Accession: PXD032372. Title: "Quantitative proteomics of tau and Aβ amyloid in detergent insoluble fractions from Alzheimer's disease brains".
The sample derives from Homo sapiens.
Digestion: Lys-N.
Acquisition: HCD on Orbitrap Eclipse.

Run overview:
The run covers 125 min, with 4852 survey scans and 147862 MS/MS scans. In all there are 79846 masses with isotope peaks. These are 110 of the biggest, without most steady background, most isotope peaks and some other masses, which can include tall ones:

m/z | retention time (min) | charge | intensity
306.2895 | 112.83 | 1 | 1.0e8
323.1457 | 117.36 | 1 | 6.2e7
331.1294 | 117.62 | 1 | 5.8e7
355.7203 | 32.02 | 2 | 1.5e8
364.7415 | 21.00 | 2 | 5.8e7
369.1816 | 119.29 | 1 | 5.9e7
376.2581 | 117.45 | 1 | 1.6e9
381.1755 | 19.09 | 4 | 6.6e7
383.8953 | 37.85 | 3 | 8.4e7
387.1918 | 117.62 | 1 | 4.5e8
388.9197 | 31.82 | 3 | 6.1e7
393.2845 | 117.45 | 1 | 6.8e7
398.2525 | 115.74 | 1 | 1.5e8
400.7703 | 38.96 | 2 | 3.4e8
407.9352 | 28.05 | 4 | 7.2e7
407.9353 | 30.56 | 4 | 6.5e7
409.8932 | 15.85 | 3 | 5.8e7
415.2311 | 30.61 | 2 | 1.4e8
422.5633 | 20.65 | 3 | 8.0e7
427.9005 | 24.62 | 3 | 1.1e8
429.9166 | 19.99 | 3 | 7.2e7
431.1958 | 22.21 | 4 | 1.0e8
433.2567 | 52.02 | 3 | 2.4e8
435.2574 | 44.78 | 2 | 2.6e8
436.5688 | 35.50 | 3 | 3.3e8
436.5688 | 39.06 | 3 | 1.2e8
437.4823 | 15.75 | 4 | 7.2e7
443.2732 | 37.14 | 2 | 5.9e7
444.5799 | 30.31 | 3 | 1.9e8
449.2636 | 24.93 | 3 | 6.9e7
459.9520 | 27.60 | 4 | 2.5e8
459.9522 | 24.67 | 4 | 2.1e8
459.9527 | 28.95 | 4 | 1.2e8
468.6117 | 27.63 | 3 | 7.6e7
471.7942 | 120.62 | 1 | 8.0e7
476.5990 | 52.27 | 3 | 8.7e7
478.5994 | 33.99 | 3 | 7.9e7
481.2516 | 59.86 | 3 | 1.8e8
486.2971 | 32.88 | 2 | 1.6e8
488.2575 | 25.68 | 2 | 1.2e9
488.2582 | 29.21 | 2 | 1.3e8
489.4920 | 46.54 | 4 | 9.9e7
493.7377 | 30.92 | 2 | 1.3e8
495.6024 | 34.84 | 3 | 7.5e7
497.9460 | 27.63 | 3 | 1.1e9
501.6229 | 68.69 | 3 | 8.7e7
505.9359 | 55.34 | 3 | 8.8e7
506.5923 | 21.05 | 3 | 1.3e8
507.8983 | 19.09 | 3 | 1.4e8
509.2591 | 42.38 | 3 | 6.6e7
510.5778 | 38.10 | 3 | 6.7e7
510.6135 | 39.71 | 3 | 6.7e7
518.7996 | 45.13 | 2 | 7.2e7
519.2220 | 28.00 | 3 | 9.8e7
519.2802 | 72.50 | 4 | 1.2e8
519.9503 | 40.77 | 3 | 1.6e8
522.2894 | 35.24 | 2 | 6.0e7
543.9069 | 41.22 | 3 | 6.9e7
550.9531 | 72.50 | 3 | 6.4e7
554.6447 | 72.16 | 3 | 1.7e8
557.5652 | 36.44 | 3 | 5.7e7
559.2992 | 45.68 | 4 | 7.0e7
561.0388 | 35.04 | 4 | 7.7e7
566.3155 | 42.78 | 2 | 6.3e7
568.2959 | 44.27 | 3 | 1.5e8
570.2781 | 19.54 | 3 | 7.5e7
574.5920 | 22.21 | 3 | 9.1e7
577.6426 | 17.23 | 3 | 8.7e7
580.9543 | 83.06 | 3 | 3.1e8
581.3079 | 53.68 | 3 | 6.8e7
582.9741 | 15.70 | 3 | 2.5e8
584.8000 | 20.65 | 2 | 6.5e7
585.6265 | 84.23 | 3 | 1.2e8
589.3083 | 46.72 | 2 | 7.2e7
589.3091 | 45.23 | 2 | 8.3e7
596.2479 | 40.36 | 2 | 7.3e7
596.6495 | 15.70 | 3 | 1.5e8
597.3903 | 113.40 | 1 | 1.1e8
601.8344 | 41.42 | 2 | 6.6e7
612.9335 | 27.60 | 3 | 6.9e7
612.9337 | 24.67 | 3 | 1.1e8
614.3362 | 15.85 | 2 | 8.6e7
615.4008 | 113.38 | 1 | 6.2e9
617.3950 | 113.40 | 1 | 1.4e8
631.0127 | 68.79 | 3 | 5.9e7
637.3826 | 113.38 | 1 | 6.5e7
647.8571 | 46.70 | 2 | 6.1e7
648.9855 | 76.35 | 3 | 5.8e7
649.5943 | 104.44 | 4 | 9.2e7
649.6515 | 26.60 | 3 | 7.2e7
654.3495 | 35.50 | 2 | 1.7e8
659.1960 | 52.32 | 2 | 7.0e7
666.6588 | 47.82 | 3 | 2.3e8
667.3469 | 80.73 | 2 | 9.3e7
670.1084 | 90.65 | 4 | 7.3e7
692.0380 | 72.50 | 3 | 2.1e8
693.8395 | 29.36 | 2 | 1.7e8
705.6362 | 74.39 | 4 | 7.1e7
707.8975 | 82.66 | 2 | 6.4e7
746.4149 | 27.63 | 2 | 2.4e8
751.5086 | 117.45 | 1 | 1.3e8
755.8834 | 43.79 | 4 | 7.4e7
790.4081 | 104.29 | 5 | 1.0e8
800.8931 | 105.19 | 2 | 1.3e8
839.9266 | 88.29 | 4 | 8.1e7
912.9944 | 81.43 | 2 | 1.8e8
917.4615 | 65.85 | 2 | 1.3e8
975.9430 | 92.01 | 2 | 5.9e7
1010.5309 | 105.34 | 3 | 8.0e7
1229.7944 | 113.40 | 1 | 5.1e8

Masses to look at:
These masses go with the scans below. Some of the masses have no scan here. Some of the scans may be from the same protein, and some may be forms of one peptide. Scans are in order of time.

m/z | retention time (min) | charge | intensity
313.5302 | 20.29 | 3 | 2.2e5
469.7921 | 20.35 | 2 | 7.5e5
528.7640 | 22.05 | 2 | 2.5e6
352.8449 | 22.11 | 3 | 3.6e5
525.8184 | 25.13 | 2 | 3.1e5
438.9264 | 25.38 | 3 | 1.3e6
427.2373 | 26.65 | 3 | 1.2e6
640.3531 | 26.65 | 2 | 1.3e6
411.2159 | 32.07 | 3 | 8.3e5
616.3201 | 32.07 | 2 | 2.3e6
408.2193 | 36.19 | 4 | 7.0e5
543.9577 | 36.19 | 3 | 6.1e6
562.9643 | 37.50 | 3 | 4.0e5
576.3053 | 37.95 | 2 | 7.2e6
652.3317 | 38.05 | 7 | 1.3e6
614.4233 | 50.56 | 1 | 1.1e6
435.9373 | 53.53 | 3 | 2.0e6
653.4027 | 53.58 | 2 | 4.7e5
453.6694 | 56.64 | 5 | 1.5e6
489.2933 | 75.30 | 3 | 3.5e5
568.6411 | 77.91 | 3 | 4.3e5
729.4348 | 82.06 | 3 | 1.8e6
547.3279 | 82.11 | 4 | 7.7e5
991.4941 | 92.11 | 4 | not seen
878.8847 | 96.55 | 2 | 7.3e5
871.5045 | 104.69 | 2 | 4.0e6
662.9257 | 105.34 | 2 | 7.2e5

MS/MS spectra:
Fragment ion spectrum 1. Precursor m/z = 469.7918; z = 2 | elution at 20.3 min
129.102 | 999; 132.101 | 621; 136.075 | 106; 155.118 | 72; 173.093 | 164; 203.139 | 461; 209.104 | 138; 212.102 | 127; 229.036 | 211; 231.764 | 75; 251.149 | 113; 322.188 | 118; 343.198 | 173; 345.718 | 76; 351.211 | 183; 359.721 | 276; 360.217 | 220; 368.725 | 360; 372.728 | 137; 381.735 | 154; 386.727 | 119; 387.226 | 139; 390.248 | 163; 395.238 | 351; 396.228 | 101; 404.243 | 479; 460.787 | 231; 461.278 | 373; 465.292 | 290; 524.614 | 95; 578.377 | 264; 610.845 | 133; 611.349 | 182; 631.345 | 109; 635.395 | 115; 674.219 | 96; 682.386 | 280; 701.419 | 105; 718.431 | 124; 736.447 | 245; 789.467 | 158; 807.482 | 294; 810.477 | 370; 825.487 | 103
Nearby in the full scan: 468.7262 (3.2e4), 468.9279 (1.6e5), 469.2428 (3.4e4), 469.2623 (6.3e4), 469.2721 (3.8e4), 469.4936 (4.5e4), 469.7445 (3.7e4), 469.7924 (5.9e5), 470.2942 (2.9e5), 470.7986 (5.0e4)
Call: KKAHLGTAL
Confidence: secure, 99%
Runners-up: nothing close
Assigned peaks: 132.101 y1 | 203.139 y2 | 611.349 y6 | 682.386 y7 | 810.477 y8 | 465.292 b4 | 578.377 b5 | 635.395 b6 | 736.447 b7 | 368.725 b7^2 | 807.482 b8 | 404.243 b8^2 | 343.198 y4-18 | 718.431 b7-18 | 359.721 b7-18^2 | 360.217 b7-17^2 | 789.467 b8-18 | 395.238 b8-18^2 | 460.787 parent-18^2 | 461.278 parent-17^2 | 173.093 TA internal | 209.104 AH internal | 251.149 HL internal | 322.188 AHL internal

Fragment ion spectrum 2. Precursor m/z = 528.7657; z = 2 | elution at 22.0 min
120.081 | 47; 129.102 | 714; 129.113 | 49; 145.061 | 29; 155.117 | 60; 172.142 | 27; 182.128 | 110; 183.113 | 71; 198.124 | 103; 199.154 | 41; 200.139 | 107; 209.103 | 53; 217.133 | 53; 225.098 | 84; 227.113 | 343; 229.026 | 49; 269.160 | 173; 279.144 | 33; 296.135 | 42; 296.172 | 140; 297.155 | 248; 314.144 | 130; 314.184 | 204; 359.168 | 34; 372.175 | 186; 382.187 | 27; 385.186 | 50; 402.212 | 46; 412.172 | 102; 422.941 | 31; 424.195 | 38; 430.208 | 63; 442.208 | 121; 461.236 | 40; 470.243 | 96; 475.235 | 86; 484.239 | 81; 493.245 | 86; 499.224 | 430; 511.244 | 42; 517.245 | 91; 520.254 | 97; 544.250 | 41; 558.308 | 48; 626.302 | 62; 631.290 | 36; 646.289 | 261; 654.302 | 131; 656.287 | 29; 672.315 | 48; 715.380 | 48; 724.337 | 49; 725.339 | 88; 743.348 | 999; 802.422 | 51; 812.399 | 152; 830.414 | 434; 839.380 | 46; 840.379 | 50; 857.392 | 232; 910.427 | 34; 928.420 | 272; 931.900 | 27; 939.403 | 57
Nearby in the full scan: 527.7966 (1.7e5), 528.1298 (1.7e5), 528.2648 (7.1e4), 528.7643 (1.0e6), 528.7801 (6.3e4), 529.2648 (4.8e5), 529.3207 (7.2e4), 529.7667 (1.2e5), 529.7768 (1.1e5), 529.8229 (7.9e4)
Call: KANPFGGASHA
Confidence: secure, 99%
Runners-up: nothing close
Assigned peaks: 227.113 y2 | 314.144 y3 | 385.186 y4 | 442.208 y5 | 499.224 y6 | 646.289 y7 | 743.348 y8 | 372.175 y8^2 | 857.392 y9 | 928.420 y10 | 200.139 b2 | 314.184 b3 | 558.308 b5 | 830.414 b9 | 484.239 b10^2 | 209.103 y2-18 | 296.135 y3-18 | 424.195 y5-18 | 725.339 y8-18 | 839.380 y9-18 | 840.379 y9-17 | 910.427 y10-18 | 182.128 b2-18 | 183.113 b2-17 | 296.172 b3-18 | 297.155 b3-17 | 812.399 b9-18 | 475.235 b10-18^2 | 172.142 a2 | 802.422 a9 | 520.254 parent-17^2 | 225.098 SH internal | 359.168 NPF internal | 430.208 ANPF internal | 120.081 Imm-F

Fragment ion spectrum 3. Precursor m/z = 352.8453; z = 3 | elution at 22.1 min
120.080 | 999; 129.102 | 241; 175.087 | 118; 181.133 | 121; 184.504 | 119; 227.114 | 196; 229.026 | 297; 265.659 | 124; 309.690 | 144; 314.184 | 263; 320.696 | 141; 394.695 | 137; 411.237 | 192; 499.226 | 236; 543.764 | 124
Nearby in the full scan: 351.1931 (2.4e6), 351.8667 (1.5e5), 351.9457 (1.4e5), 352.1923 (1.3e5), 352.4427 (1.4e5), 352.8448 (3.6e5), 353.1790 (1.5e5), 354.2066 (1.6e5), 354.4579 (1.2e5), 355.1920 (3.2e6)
The same neutral mass as scan 2, in a different charge state and at about the same time. Shared peaks include scan 2's b3, y2 and y6.
Call: KANPFGGASHA
Confidence: probable, 90%
Runners-up: nothing close
Assigned peaks: 227.114 y2 | 499.226 y6 | 314.184 b3 | 411.237 b4 | 120.080 Imm-F

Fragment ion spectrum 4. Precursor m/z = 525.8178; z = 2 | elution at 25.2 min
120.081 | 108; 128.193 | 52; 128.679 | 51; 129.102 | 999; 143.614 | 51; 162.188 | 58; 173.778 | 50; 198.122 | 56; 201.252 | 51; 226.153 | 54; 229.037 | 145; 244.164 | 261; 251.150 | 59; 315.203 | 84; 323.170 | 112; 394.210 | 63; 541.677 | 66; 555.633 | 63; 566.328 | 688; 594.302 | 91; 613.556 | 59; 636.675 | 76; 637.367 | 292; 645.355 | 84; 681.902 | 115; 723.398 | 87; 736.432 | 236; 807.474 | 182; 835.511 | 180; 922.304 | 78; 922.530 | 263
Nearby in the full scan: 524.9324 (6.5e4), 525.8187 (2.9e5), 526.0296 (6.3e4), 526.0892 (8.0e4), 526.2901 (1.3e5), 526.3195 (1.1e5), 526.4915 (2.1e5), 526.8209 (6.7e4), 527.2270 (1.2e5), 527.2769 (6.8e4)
Call: KSVVAPPGAPK
Confidence: secure, 99%
Runners-up: nothing close
Assigned peaks: 244.164 y2 | 566.328 y6 | 637.367 y7 | 835.511 y9 | 922.530 y10 | 315.203 b3 | 736.432 b8 | 807.474 b9 | 129.102 y1-18 | 226.153 y2-18 | 198.122 b2-18 | 323.170 APPG internal

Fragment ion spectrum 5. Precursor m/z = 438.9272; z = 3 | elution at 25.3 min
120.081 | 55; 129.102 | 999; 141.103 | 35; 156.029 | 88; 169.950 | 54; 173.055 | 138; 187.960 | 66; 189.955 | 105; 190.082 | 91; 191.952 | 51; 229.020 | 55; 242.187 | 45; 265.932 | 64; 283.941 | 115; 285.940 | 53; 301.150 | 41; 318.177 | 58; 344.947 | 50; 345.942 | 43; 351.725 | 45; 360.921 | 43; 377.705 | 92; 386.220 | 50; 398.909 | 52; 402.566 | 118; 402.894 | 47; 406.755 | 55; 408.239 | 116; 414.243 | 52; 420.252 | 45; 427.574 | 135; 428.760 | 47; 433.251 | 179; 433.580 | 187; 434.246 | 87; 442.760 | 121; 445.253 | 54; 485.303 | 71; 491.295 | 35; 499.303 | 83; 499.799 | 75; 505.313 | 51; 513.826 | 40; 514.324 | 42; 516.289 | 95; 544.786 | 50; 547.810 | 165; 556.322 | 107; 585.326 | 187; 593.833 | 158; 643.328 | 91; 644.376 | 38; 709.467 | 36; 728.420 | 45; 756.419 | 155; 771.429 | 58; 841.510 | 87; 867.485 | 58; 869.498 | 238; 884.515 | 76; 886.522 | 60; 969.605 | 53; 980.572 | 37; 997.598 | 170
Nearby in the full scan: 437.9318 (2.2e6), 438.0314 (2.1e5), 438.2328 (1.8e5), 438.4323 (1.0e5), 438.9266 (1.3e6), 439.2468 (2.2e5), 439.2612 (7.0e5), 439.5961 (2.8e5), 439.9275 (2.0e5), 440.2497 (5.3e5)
Call: KC[+57.0215]VRVQLIKNG
Confidence: secure, 99%
Runners-up: nothing close
Assigned peaks: 190.082 y2 | 318.177 y3 | 513.826 y9^2 | 593.833 y10^2 | 771.429 b6 | 386.220 b6^2 | 884.515 b7 | 442.760 b7^2 | 997.598 b8 | 499.303 b8^2 | 173.055 y2-17 | 301.150 y3-17 | 505.313 y9-17^2 | 585.326 y10-17^2 | 377.705 b6-17^2 | 867.485 b7-17 | 434.246 b7-17^2 | 980.572 b8-17 | 969.605 a8 | 433.251 parent-17^3 | 514.324 y9^2 M+1

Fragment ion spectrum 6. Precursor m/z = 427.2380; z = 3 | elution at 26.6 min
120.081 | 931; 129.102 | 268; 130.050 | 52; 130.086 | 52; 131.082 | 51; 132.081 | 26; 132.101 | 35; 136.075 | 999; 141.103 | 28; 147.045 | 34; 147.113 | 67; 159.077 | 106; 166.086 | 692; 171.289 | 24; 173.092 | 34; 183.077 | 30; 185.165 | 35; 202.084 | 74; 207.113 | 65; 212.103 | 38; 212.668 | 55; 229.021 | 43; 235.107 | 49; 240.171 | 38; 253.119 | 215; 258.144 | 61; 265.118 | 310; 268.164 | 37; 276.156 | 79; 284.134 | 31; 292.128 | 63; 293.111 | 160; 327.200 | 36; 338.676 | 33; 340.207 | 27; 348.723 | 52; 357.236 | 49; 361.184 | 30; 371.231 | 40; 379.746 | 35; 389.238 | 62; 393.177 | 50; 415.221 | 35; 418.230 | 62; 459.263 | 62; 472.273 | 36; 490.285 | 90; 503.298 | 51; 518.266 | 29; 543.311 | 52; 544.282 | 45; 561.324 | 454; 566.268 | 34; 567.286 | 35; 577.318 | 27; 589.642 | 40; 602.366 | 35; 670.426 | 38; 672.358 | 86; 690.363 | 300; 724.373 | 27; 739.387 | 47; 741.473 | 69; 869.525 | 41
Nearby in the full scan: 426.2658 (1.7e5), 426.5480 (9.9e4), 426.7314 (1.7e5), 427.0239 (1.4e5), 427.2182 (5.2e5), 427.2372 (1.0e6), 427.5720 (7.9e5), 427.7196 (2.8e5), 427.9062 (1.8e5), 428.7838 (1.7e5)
Call: KKIVNSAQTGSF
Confidence: secure, 99%
Runners-up: nothing close
Assigned peaks: 166.086 y1 | 253.119 y2 | 129.102 b2^2 | 670.426 b6 | 741.473 b7 | 371.231 b7^2 | 869.525 b8 | 235.107 y2-18 | 292.128 y3-18 | 393.177 y4-18 | 240.171 b2-17 | 327.200 b6-17^2 | 120.081 Imm-F

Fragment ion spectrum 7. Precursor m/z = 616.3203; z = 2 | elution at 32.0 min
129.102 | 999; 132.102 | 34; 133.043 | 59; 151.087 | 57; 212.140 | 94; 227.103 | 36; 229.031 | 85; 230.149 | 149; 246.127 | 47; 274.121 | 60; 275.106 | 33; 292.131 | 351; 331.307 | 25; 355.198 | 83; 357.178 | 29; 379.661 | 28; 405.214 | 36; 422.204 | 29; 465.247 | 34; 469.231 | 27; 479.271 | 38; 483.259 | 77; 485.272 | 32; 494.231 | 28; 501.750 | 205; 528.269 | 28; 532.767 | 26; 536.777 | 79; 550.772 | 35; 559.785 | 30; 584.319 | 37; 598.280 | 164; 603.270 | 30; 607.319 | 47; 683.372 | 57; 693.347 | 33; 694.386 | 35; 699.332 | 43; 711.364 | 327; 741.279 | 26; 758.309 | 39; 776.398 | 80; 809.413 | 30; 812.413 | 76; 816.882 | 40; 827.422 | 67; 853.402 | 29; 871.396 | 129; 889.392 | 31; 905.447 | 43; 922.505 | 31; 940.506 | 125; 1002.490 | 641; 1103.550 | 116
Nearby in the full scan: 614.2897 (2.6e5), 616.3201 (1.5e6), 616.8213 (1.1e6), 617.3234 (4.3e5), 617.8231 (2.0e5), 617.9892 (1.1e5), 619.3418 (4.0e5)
Call: KTPEKQDIC[+57.0215]L
Confidence: secure, 99%
Runners-up: nothing close
Assigned peaks: 132.102 y1 | 292.131 y2 | 405.214 y3 | 776.398 y6 | 905.447 y7 | 1002.490 y8 | 501.750 y8^2 | 1103.550 y9 | 230.149 b2 | 827.422 b7 | 940.506 b8 | 550.772 b9^2 | 274.121 y2-18 | 212.140 b2-18 | 694.386 b6-18 | 809.413 b7-18 | 922.505 b8-18 | 607.319 parent-18^2 | 227.103 PE internal | 355.198 PEK internal | 357.178 QDI internal | 485.272 KQDI internal | 598.280 PEKQD internal | 711.364 PEKQDI internal | 133.043 Imm-C(cam)

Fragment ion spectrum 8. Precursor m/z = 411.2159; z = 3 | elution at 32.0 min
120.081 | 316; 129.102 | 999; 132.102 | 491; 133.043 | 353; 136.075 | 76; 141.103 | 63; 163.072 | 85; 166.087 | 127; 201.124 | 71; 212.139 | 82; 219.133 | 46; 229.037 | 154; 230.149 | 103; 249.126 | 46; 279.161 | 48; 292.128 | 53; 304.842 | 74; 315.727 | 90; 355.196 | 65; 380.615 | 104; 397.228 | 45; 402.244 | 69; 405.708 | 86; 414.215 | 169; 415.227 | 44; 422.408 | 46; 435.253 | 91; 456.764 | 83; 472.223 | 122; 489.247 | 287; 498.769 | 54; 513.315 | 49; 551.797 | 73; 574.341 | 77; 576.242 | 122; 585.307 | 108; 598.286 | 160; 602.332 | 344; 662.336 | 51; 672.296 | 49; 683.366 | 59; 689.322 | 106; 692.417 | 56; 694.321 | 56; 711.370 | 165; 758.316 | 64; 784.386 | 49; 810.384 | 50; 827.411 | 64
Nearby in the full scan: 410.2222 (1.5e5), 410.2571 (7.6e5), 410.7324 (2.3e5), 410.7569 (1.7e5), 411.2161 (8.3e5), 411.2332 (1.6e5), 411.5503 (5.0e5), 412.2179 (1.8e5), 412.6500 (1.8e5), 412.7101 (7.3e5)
Same neutral mass as scan 7, in a different charge state and at about the same time. Shared peaks include scan 7's b2, b7, y1 and y2.
Call: KTPEKQDIC[+57.0215]L
Confidence: probable, 90%
Runners-up: nothing close
Assigned peaks: 132.102 y1 | 292.128 y2 | 230.149 b2 | 827.411 b7 | 414.215 b7^2 | 212.139 b2-18 | 810.384 b7-17 | 405.708 b7-17^2 | 133.043 Imm-C(cam)

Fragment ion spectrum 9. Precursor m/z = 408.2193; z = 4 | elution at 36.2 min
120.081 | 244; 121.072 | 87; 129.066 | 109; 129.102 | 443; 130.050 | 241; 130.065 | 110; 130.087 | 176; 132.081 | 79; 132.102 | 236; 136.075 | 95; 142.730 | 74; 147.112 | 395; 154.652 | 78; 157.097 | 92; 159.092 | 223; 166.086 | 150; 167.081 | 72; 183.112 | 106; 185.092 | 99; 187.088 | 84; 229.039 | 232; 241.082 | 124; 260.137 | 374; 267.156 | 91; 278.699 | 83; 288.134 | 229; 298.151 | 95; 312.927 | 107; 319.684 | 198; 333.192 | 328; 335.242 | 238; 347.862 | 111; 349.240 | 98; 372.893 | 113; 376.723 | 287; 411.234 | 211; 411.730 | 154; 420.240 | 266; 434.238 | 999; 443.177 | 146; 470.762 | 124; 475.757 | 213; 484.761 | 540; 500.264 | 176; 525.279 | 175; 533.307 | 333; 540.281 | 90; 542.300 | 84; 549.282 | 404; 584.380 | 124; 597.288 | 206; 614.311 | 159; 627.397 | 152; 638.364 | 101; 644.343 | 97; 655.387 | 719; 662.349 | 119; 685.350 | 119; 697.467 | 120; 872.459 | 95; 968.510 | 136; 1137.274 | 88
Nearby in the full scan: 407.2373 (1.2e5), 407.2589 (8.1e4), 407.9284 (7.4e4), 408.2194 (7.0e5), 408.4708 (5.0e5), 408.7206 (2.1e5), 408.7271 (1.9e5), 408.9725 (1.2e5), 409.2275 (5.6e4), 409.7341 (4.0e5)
Call: KRELQPSEEVTWK
Confidence: secure, 99%
Runners-up: nothing close
Assigned peaks: 147.112 y1 | 333.192 y2 | 434.238 y3 | 533.307 y4 | 267.156 y4^2 | 662.349 y5 | 655.387 b5 | 376.723 b6^2 | 420.240 b7^2 | 968.510 b8 | 484.761 b8^2 | 549.282 b9^2 | 129.102 y1-18 | 130.087 y1-17 | 644.343 y5-18 | 638.364 b5-17 | 319.684 b5-17^2 | 411.234 b7-18^2 | 411.730 b7-17^2 | 475.757 b8-18^2 | 540.281 b9-18^2 | 157.097 PS-28 internal | 167.081 PS-18 internal | 185.092 PS internal | 260.137 TW-28 internal | 288.134 TW internal | 443.177 PSEE internal | 159.092 Imm-W

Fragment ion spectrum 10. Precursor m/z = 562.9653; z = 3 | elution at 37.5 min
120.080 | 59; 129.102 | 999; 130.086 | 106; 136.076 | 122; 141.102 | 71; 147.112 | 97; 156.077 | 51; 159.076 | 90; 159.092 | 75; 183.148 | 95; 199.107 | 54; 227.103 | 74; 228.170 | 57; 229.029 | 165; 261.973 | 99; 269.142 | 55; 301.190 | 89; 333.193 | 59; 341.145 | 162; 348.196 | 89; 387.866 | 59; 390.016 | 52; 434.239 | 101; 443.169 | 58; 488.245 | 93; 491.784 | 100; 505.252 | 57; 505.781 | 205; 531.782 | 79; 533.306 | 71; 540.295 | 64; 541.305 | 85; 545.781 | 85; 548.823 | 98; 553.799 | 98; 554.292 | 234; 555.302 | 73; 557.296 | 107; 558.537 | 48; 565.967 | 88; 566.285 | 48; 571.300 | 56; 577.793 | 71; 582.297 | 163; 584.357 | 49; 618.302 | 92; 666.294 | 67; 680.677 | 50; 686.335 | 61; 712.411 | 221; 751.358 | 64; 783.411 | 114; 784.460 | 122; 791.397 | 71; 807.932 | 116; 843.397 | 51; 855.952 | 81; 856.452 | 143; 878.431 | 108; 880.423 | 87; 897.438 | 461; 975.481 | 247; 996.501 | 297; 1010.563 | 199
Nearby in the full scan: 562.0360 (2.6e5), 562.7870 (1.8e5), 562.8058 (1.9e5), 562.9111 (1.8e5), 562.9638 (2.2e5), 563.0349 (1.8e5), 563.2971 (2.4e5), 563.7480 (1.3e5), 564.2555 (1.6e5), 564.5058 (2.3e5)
Call: K[+57.0215]RELQPSEEVTWK
Confidence: outside chance, 30%
Runners-up: KRE[+57.0215]LQPSEEVTWK (outside chance, 30%); [+57.0215]-KRELQPSEEVTWK (outside chance, 15%); other (outside chance, 25%)
Positional isomers that this scan does not fully resolve.
Assigned peaks for the first candidate: 147.112 y1 | 333.193 y2 | 434.239 y3 | 533.306 y4 | 791.397 y6 | 878.431 y7 | 975.481 y8 | 488.245 y8^2 | 584.357 b4 | 712.411 b5 | 577.793 b9^2 | 129.102 y1-18 | 130.086 y1-17 | 348.196 b5-17^2 | 557.296 parent-17^3 | 159.092 Imm-W

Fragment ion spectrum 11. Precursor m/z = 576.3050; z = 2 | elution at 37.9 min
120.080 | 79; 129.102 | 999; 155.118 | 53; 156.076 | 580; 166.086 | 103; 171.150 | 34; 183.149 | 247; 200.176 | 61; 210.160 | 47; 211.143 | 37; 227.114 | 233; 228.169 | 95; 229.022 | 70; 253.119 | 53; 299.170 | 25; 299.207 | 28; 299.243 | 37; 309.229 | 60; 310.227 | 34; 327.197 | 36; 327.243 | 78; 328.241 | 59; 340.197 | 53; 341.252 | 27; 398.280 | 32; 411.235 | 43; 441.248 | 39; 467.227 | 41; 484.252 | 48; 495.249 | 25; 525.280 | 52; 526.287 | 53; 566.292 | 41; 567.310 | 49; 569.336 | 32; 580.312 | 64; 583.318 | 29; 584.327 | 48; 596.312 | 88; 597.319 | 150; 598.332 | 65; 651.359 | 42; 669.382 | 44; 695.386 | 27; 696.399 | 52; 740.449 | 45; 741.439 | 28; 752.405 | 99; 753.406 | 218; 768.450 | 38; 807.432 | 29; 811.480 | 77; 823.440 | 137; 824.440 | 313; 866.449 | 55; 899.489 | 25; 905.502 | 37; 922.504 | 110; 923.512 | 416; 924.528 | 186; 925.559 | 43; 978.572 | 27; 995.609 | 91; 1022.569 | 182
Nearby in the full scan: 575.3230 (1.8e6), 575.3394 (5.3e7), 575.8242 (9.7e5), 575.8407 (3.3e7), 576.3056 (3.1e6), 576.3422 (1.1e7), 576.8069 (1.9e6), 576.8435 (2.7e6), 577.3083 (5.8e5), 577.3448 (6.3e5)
Relative to scan 6, this peptide measures about 128.10 Da lighter. The peaks in common include scan 6's y1 and y2. Shifted by that mass: scan 6's b8 to 741.439 (b7 here).
Call: KIVNSAQTGSF
Confidence: probable, 85%
Runners-up: other (outside chance, 15%)
Assigned peaks: 166.086 y1 | 253.119 y2 | 341.252 b3 | 741.439 b7 | 899.489 b9 | 441.248 b9-18^2 | 567.310 parent-18^2 | 120.080 Imm-F
Probably co-isolated: KVVAGVANALAH, 2+, precursor 575.34. Ions: 156.076 y1 | 227.114 y2 | 228.169 b2 | 340.197 y3 | 411.235 y4 | 525.280 y5 | 596.312 y6 | 695.386 y7 | 752.405 y8 | 823.440 y9 | 922.504 y10

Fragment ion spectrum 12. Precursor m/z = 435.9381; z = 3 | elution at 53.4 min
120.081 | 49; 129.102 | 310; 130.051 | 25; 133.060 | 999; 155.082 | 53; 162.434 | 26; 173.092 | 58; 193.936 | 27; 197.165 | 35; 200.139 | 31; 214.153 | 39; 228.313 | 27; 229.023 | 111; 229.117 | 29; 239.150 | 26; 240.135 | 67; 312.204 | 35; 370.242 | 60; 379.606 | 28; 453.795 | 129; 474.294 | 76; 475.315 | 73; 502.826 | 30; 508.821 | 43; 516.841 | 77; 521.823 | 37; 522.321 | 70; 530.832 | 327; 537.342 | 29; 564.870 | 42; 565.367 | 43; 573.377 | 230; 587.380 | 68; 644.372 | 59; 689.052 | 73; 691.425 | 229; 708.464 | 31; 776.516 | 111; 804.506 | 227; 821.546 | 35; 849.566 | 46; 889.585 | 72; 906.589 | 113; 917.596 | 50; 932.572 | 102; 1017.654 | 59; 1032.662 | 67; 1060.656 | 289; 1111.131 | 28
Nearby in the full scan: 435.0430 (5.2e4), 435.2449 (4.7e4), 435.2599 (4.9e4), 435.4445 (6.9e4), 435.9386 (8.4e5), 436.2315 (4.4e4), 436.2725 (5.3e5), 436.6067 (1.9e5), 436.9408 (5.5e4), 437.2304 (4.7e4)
Call: KQIPRILGPGLN
Confidence: secure, 99%
Runners-up: nothing close
Assigned peaks: 133.060 y1 | 370.242 b3 | 312.204 b5^2 | 849.566 b7 | 906.589 b8 | 453.795 b8^2 | 1060.656 b10 | 530.832 b10^2 | 587.380 b11^2 | 229.117 y2-17 | 239.150 b2-18 | 240.135 b2-17 | 120.081 b2-18^2 | 521.823 b10-18^2 | 522.321 b10-17^2 | 1032.662 a10 | 155.082 GP internal

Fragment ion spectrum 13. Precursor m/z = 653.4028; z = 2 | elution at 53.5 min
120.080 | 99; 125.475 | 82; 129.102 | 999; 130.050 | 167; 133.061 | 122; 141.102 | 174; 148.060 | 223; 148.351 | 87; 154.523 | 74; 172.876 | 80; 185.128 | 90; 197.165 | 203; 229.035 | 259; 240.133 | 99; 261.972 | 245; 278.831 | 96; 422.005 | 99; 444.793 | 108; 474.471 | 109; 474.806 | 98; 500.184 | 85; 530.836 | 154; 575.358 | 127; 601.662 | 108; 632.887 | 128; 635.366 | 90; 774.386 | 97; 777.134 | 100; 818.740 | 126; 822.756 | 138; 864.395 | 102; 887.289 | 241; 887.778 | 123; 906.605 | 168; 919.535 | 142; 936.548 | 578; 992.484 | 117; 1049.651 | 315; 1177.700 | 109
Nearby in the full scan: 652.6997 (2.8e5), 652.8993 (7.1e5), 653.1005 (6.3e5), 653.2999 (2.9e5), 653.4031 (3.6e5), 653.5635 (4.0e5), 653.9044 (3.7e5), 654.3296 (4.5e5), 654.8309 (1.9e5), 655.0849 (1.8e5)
The same neutral mass as scan 12, in a different charge state and at about the same time. Shared peaks include scan 12's b8, b10^2 and y1.
Call: KQIPRILGPGLN
Confidence: secure, 99%
Runners-up: nothing close
Assigned peaks: 133.061 y1 | 936.548 y9 | 1049.651 y10 | 1177.700 y11 | 906.605 b8 | 530.836 b10^2 | 919.535 y9-17 | 240.133 b2-17 | 444.793 b8-18^2

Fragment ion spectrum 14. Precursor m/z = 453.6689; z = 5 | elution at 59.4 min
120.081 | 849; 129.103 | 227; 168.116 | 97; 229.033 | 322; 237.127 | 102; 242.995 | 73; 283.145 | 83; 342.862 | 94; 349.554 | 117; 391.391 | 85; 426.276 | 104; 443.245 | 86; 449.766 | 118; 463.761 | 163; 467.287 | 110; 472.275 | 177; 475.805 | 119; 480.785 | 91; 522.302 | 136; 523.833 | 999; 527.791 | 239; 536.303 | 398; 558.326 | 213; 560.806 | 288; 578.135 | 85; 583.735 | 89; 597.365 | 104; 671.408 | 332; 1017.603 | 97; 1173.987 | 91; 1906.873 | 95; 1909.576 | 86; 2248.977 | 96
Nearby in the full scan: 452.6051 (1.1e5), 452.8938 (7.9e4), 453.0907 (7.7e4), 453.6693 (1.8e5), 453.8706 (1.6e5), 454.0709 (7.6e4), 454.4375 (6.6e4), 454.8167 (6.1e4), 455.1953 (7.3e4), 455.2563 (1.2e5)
Call: no peptide assigned

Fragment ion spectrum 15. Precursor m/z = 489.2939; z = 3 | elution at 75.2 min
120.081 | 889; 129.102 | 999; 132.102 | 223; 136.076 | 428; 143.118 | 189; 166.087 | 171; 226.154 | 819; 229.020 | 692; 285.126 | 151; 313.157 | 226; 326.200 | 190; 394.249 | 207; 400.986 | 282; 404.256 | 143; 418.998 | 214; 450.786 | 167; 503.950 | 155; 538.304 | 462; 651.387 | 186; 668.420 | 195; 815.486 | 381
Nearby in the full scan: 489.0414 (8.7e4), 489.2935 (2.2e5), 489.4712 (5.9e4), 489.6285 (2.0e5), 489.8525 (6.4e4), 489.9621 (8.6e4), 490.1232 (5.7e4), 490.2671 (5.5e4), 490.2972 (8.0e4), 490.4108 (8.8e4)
Call: KRLAAQFIPKFF
Confidence: probable, 90%
Runners-up: nothing close
Assigned peaks: 166.087 y1 | 313.157 y2 | 538.304 y4 | 651.387 y5 | 326.200 y5^2 | 668.420 b6 | 815.486 b7 | 120.081 Imm-F

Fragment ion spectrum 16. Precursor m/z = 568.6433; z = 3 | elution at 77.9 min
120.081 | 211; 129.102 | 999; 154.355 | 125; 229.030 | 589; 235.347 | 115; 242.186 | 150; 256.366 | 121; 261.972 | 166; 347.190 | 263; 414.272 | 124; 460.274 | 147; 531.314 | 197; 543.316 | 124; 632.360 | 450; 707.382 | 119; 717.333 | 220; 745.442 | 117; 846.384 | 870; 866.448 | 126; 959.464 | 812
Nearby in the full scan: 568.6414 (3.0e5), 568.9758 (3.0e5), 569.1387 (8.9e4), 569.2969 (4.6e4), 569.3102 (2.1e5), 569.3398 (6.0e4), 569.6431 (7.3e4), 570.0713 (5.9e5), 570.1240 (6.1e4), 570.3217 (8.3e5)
Call: KGSISEDELITAIKEA
Confidence: probable, 90%
Runners-up: nothing close
Assigned peaks: 347.190 y3 | 460.274 y4 | 531.314 y5 | 632.360 y6 | 745.442 y7 | 717.333 b7 | 846.384 b8 | 959.464 b9 | 707.382 y13-18^2 | 242.186 IK internal | 414.272 TAIK internal

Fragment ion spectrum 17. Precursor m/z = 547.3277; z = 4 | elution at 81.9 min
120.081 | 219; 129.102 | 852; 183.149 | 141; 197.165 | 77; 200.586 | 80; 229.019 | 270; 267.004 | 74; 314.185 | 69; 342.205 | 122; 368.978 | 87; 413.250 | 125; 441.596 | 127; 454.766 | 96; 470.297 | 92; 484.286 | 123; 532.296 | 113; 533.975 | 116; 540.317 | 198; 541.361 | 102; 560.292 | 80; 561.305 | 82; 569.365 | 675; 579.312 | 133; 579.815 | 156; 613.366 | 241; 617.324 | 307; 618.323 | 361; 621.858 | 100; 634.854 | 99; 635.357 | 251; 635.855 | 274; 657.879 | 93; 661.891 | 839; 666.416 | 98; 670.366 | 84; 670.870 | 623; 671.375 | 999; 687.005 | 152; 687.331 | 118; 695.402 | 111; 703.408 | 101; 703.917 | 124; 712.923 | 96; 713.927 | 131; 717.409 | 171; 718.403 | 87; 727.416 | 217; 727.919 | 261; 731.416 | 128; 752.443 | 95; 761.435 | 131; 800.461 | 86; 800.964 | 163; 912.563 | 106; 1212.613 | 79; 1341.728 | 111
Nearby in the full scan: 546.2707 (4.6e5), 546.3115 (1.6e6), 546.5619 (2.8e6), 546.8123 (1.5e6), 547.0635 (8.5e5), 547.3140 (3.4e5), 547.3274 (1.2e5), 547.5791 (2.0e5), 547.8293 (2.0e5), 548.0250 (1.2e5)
Call: KVELVPPTPAEIPRAIQSLK
Confidence: probable, 90%
Runners-up: nothing close
Assigned peaks: 912.563 y8 | 613.366 y11^2 | 661.891 y12^2 | 441.596 y12^3 | 470.297 b4 | 569.365 b5 | 666.416 b6 | 129.102 y1-18 | 703.408 y13-18^2 | 800.461 y15-18^2 | 800.964 y15-17^2

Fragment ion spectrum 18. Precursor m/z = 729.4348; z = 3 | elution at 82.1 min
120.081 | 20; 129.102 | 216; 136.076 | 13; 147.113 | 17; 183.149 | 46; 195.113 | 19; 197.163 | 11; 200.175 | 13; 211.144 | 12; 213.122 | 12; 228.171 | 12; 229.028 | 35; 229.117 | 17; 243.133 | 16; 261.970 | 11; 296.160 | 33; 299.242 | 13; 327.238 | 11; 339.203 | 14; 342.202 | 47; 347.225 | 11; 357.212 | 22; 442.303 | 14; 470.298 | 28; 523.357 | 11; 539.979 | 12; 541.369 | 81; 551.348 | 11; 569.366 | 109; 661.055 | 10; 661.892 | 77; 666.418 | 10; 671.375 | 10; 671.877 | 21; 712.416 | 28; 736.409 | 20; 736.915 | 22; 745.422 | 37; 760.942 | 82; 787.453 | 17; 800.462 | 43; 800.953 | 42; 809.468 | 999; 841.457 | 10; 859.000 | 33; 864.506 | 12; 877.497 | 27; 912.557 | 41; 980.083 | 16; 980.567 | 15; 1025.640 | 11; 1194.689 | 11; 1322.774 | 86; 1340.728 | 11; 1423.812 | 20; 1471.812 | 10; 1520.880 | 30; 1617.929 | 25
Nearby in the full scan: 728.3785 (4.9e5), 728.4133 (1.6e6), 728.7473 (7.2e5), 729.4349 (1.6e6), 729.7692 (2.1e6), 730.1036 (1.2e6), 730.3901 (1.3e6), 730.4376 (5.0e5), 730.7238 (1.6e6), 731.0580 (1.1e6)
Same neutral mass as scan 17, at another charge and at about the same time. Recurring here: that scan's b4, b5, b6, y8 and y12^2.
Call: KVELVPPTPAEIPRAIQSLK
Confidence: secure, 99%
Runners-up: nothing close
Assigned peaks: 147.113 y1 | 347.225 y3 | 912.557 y8 | 1025.640 y9 | 1322.774 y12 | 661.892 y12^2 | 1423.812 y13 | 712.416 y13^2 | 1520.880 y14 | 760.942 y14^2 | 1617.929 y15 | 809.468 y15^2 | 859.000 y16^2 | 228.171 b2 | 357.212 b3 | 470.298 b4 | 569.366 b5 | 666.418 b6 | 864.506 b8 | 129.102 y1-18 | 800.462 y15-18^2 | 800.953 y15-17^2 | 211.144 b2-17 | 339.203 b3-18 | 551.348 b5-18 | 200.175 a2 | 442.303 a4 | 541.369 a5 | 195.113 PP internal | 229.117 VE internal | 243.133 EL internal | 296.160 PPT internal | 342.202 VEL internal

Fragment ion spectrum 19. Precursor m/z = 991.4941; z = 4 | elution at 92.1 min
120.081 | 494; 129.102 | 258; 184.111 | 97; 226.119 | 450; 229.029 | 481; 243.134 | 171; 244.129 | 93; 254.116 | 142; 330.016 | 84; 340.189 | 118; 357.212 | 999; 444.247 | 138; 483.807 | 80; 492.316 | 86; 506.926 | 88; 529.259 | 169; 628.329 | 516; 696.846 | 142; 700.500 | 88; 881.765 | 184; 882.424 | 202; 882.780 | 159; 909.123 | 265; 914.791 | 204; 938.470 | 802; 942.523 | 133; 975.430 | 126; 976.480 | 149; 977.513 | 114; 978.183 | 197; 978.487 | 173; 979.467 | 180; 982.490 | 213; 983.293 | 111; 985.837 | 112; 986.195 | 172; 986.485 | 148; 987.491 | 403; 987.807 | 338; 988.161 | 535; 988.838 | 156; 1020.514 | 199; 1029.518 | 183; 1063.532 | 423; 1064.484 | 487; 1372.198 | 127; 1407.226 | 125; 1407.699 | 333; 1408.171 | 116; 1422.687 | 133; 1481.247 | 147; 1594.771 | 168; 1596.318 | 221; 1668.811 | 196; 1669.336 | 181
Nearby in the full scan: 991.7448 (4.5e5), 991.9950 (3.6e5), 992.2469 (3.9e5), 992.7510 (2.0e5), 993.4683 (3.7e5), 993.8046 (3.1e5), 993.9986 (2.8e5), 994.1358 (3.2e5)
Call: KGNIELASSEPQHFTTTVTRC[+57.0215]SPTVAFVEFPSSPQL
Confidence: probable, 90%
Runners-up: nothing close
Assigned peaks: 357.212 y3 | 444.247 y4 | 628.329 y6 | 1029.518 b10 | 881.765 b24^3 | 914.791 b25^3 | 1407.226 b26^2 | 938.470 b26^3 | 987.491 b27^3 | 1020.514 b28^3 | 1594.771 b29^2 | 1063.532 b29^3 | 243.134 y2-17 | 340.189 y3-17 | 986.485 y9-17 | 226.119 PQ internal | 120.081 Imm-F

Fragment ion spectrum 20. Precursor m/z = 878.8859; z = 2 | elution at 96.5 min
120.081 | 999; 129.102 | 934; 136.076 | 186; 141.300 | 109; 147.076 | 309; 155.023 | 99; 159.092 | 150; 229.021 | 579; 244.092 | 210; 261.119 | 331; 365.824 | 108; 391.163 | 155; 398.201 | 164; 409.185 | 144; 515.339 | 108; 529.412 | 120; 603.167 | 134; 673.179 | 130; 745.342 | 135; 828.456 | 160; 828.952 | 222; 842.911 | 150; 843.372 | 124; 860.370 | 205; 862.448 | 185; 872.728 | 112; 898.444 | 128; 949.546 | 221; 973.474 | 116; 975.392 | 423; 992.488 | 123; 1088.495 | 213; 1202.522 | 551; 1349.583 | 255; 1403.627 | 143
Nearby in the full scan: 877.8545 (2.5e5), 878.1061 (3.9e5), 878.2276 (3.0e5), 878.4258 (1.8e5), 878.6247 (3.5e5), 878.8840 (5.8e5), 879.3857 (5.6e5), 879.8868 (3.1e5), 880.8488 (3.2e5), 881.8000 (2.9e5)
Call: KDASDDLDDLNFFNQ
Confidence: secure, 99%
Runners-up: nothing close
Assigned peaks: 147.076 y1 | 261.119 y2 | 745.342 b7 | 860.370 b8 | 975.392 b9 | 1088.495 b10 | 1202.522 b11 | 1349.583 b12 | 244.092 y2-17 | 391.163 y3-17 | 409.185 NFF internal | 120.081 Imm-F

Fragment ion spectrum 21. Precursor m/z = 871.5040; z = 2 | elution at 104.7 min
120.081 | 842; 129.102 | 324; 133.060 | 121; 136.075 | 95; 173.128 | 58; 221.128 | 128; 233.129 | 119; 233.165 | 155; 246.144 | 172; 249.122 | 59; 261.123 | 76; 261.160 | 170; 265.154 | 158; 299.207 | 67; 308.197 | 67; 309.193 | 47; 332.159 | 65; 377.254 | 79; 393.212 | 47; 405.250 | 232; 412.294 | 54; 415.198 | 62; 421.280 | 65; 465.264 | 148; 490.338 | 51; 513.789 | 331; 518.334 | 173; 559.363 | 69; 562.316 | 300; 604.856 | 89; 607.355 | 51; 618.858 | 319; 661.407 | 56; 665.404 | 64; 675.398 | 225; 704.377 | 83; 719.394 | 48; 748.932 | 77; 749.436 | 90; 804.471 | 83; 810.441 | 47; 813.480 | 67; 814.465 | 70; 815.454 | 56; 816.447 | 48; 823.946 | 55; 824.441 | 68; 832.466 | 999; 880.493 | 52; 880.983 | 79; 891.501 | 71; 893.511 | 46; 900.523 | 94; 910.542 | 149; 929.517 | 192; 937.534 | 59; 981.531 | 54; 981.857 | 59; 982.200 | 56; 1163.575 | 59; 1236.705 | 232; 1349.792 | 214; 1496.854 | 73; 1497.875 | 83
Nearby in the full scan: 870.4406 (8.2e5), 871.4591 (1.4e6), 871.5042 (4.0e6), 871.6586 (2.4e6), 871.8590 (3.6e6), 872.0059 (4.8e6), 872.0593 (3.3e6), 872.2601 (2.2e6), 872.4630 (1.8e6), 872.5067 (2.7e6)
Call: KGPGPLGPGAPPPLLFLN
Confidence: secure, 99%
Runners-up: nothing close
Assigned peaks: 133.060 y1 | 246.144 y2 | 393.212 y3 | 813.480 y7 | 910.542 y8 | 607.355 b7 | 832.466 b10 | 929.517 b11 | 465.264 b11^2 | 513.789 b12^2 | 562.316 b13^2 | 1236.705 b14 | 618.858 b14^2 | 1349.792 b15 | 675.398 b15^2 | 1496.854 b16 | 748.932 b16^2 | 893.511 y8-17 | 804.471 a10 | 233.165 LF-28 internal | 261.160 LF internal | 308.197 PPL internal | 405.250 PPPL internal | 421.280 PPLL internal | 518.334 PPPLL internal | 665.404 PPPLLF internal | 120.081 Imm-F | 749.436 b16^2 M+1

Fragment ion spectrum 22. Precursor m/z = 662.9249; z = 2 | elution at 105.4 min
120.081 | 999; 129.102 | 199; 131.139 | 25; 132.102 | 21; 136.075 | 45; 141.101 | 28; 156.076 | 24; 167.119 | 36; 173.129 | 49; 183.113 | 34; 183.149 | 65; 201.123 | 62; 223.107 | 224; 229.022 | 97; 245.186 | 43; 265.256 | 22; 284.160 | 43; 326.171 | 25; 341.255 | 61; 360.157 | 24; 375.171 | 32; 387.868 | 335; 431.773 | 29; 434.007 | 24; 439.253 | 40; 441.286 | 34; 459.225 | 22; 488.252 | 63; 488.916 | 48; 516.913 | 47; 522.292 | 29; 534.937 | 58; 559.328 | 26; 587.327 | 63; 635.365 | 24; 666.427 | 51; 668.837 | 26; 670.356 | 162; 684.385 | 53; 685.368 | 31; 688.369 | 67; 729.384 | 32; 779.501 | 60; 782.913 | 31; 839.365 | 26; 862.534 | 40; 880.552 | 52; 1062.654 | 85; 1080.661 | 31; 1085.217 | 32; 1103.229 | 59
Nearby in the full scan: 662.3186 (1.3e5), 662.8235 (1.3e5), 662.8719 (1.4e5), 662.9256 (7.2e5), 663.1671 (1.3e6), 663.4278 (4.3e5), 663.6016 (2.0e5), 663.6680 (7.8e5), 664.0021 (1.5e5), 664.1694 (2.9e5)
Call: KIVPVEITISLL
Confidence: probable, 90%
Runners-up: nothing close
Assigned peaks: 132.102 y1 | 245.186 y2 | 341.255 b3 | 779.501 b7 | 880.552 b8 | 1080.661 b10 | 862.534 b8-18 | 431.773 b8-18^2 | 1062.654 b10-18

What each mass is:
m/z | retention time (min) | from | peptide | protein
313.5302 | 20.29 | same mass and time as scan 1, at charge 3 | KKAHLGTAL | RPS23
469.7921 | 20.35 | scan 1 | KKAHLGTAL | RPS23
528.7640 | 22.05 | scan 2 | KANPFGGASHA | RPS23
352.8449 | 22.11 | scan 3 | KANPFGGASHA | RPS23
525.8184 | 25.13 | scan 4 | KSVVAPPGAPK | GSPT1
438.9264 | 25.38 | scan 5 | KC[+57.0215]VRVQLIKNG | RPS23
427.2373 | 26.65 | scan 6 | KKIVNSAQTGSF | ATP5MG
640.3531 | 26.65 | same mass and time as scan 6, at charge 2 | KKIVNSAQTGSF | ATP5MG
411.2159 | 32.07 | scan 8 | KTPEKQDIC[+57.0215]L | RTN1
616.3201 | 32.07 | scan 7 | KTPEKQDIC[+57.0215]L | RTN1
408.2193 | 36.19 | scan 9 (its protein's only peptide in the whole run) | KRELQPSEEVTWK | NDUFB1 (rests on one peptide)
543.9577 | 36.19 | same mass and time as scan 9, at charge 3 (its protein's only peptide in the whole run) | KRELQPSEEVTWK | NDUFB1 (rests on one peptide)
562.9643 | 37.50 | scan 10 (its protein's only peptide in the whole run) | K[+57.0215]RELQPSEEVTWK (only a guess) | NDUFB1, if the peptide is right (rests on one peptide)
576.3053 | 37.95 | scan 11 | KIVNSAQTGSF | ATP5MG
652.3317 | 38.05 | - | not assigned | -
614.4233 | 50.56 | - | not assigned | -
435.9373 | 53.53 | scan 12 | KQIPRILGPGLN | RPL10A
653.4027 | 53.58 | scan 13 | KQIPRILGPGLN | RPL10A
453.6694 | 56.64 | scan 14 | not assigned | -
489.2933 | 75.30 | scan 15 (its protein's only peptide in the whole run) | KRLAAQFIPKFF | API5 (rests on one peptide)
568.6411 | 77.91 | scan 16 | KGSISEDELITAIKEA | RTN1
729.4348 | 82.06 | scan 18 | KVELVPPTPAEIPRAIQSLK | ATP5MG
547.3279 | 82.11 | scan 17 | KVELVPPTPAEIPRAIQSLK | ATP5MG
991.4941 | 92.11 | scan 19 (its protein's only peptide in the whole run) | KGNIELASSEPQHFTTTVTRC[+57.0215]SPTVAFVEFPSSPQL | LIMCH1 (rests on one peptide)
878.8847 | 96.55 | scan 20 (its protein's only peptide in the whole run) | KDASDDLDDLNFFNQ | EIF2S2 (rests on one peptide)
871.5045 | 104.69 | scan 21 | KGPGPLGPGAPPPLLFLN | RTN1
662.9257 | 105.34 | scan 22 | KIVPVEITISLL | CMPK1

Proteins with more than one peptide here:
- Scans 1, 2, 3 and 5: 3 peptides of Small ribosomal subunit protein uS12 (RPS23, P62266). These scans cover residues 28-47 and 68-78 of its 143 residues.
- Scans 6, 11, 17 and 18: 3 peptides of ATP synthase F(0) complex subunit g, mitochondrial (ATP5MG, O75964). These scans cover residues 35-65 of its 103 residues.
- Scans 7, 8, 16 and 21: 3 peptides of Reticulon-1 (RTN1, Q16799). These scans cover residues 299-308, 348-363 and 568-585 of its 776 residues.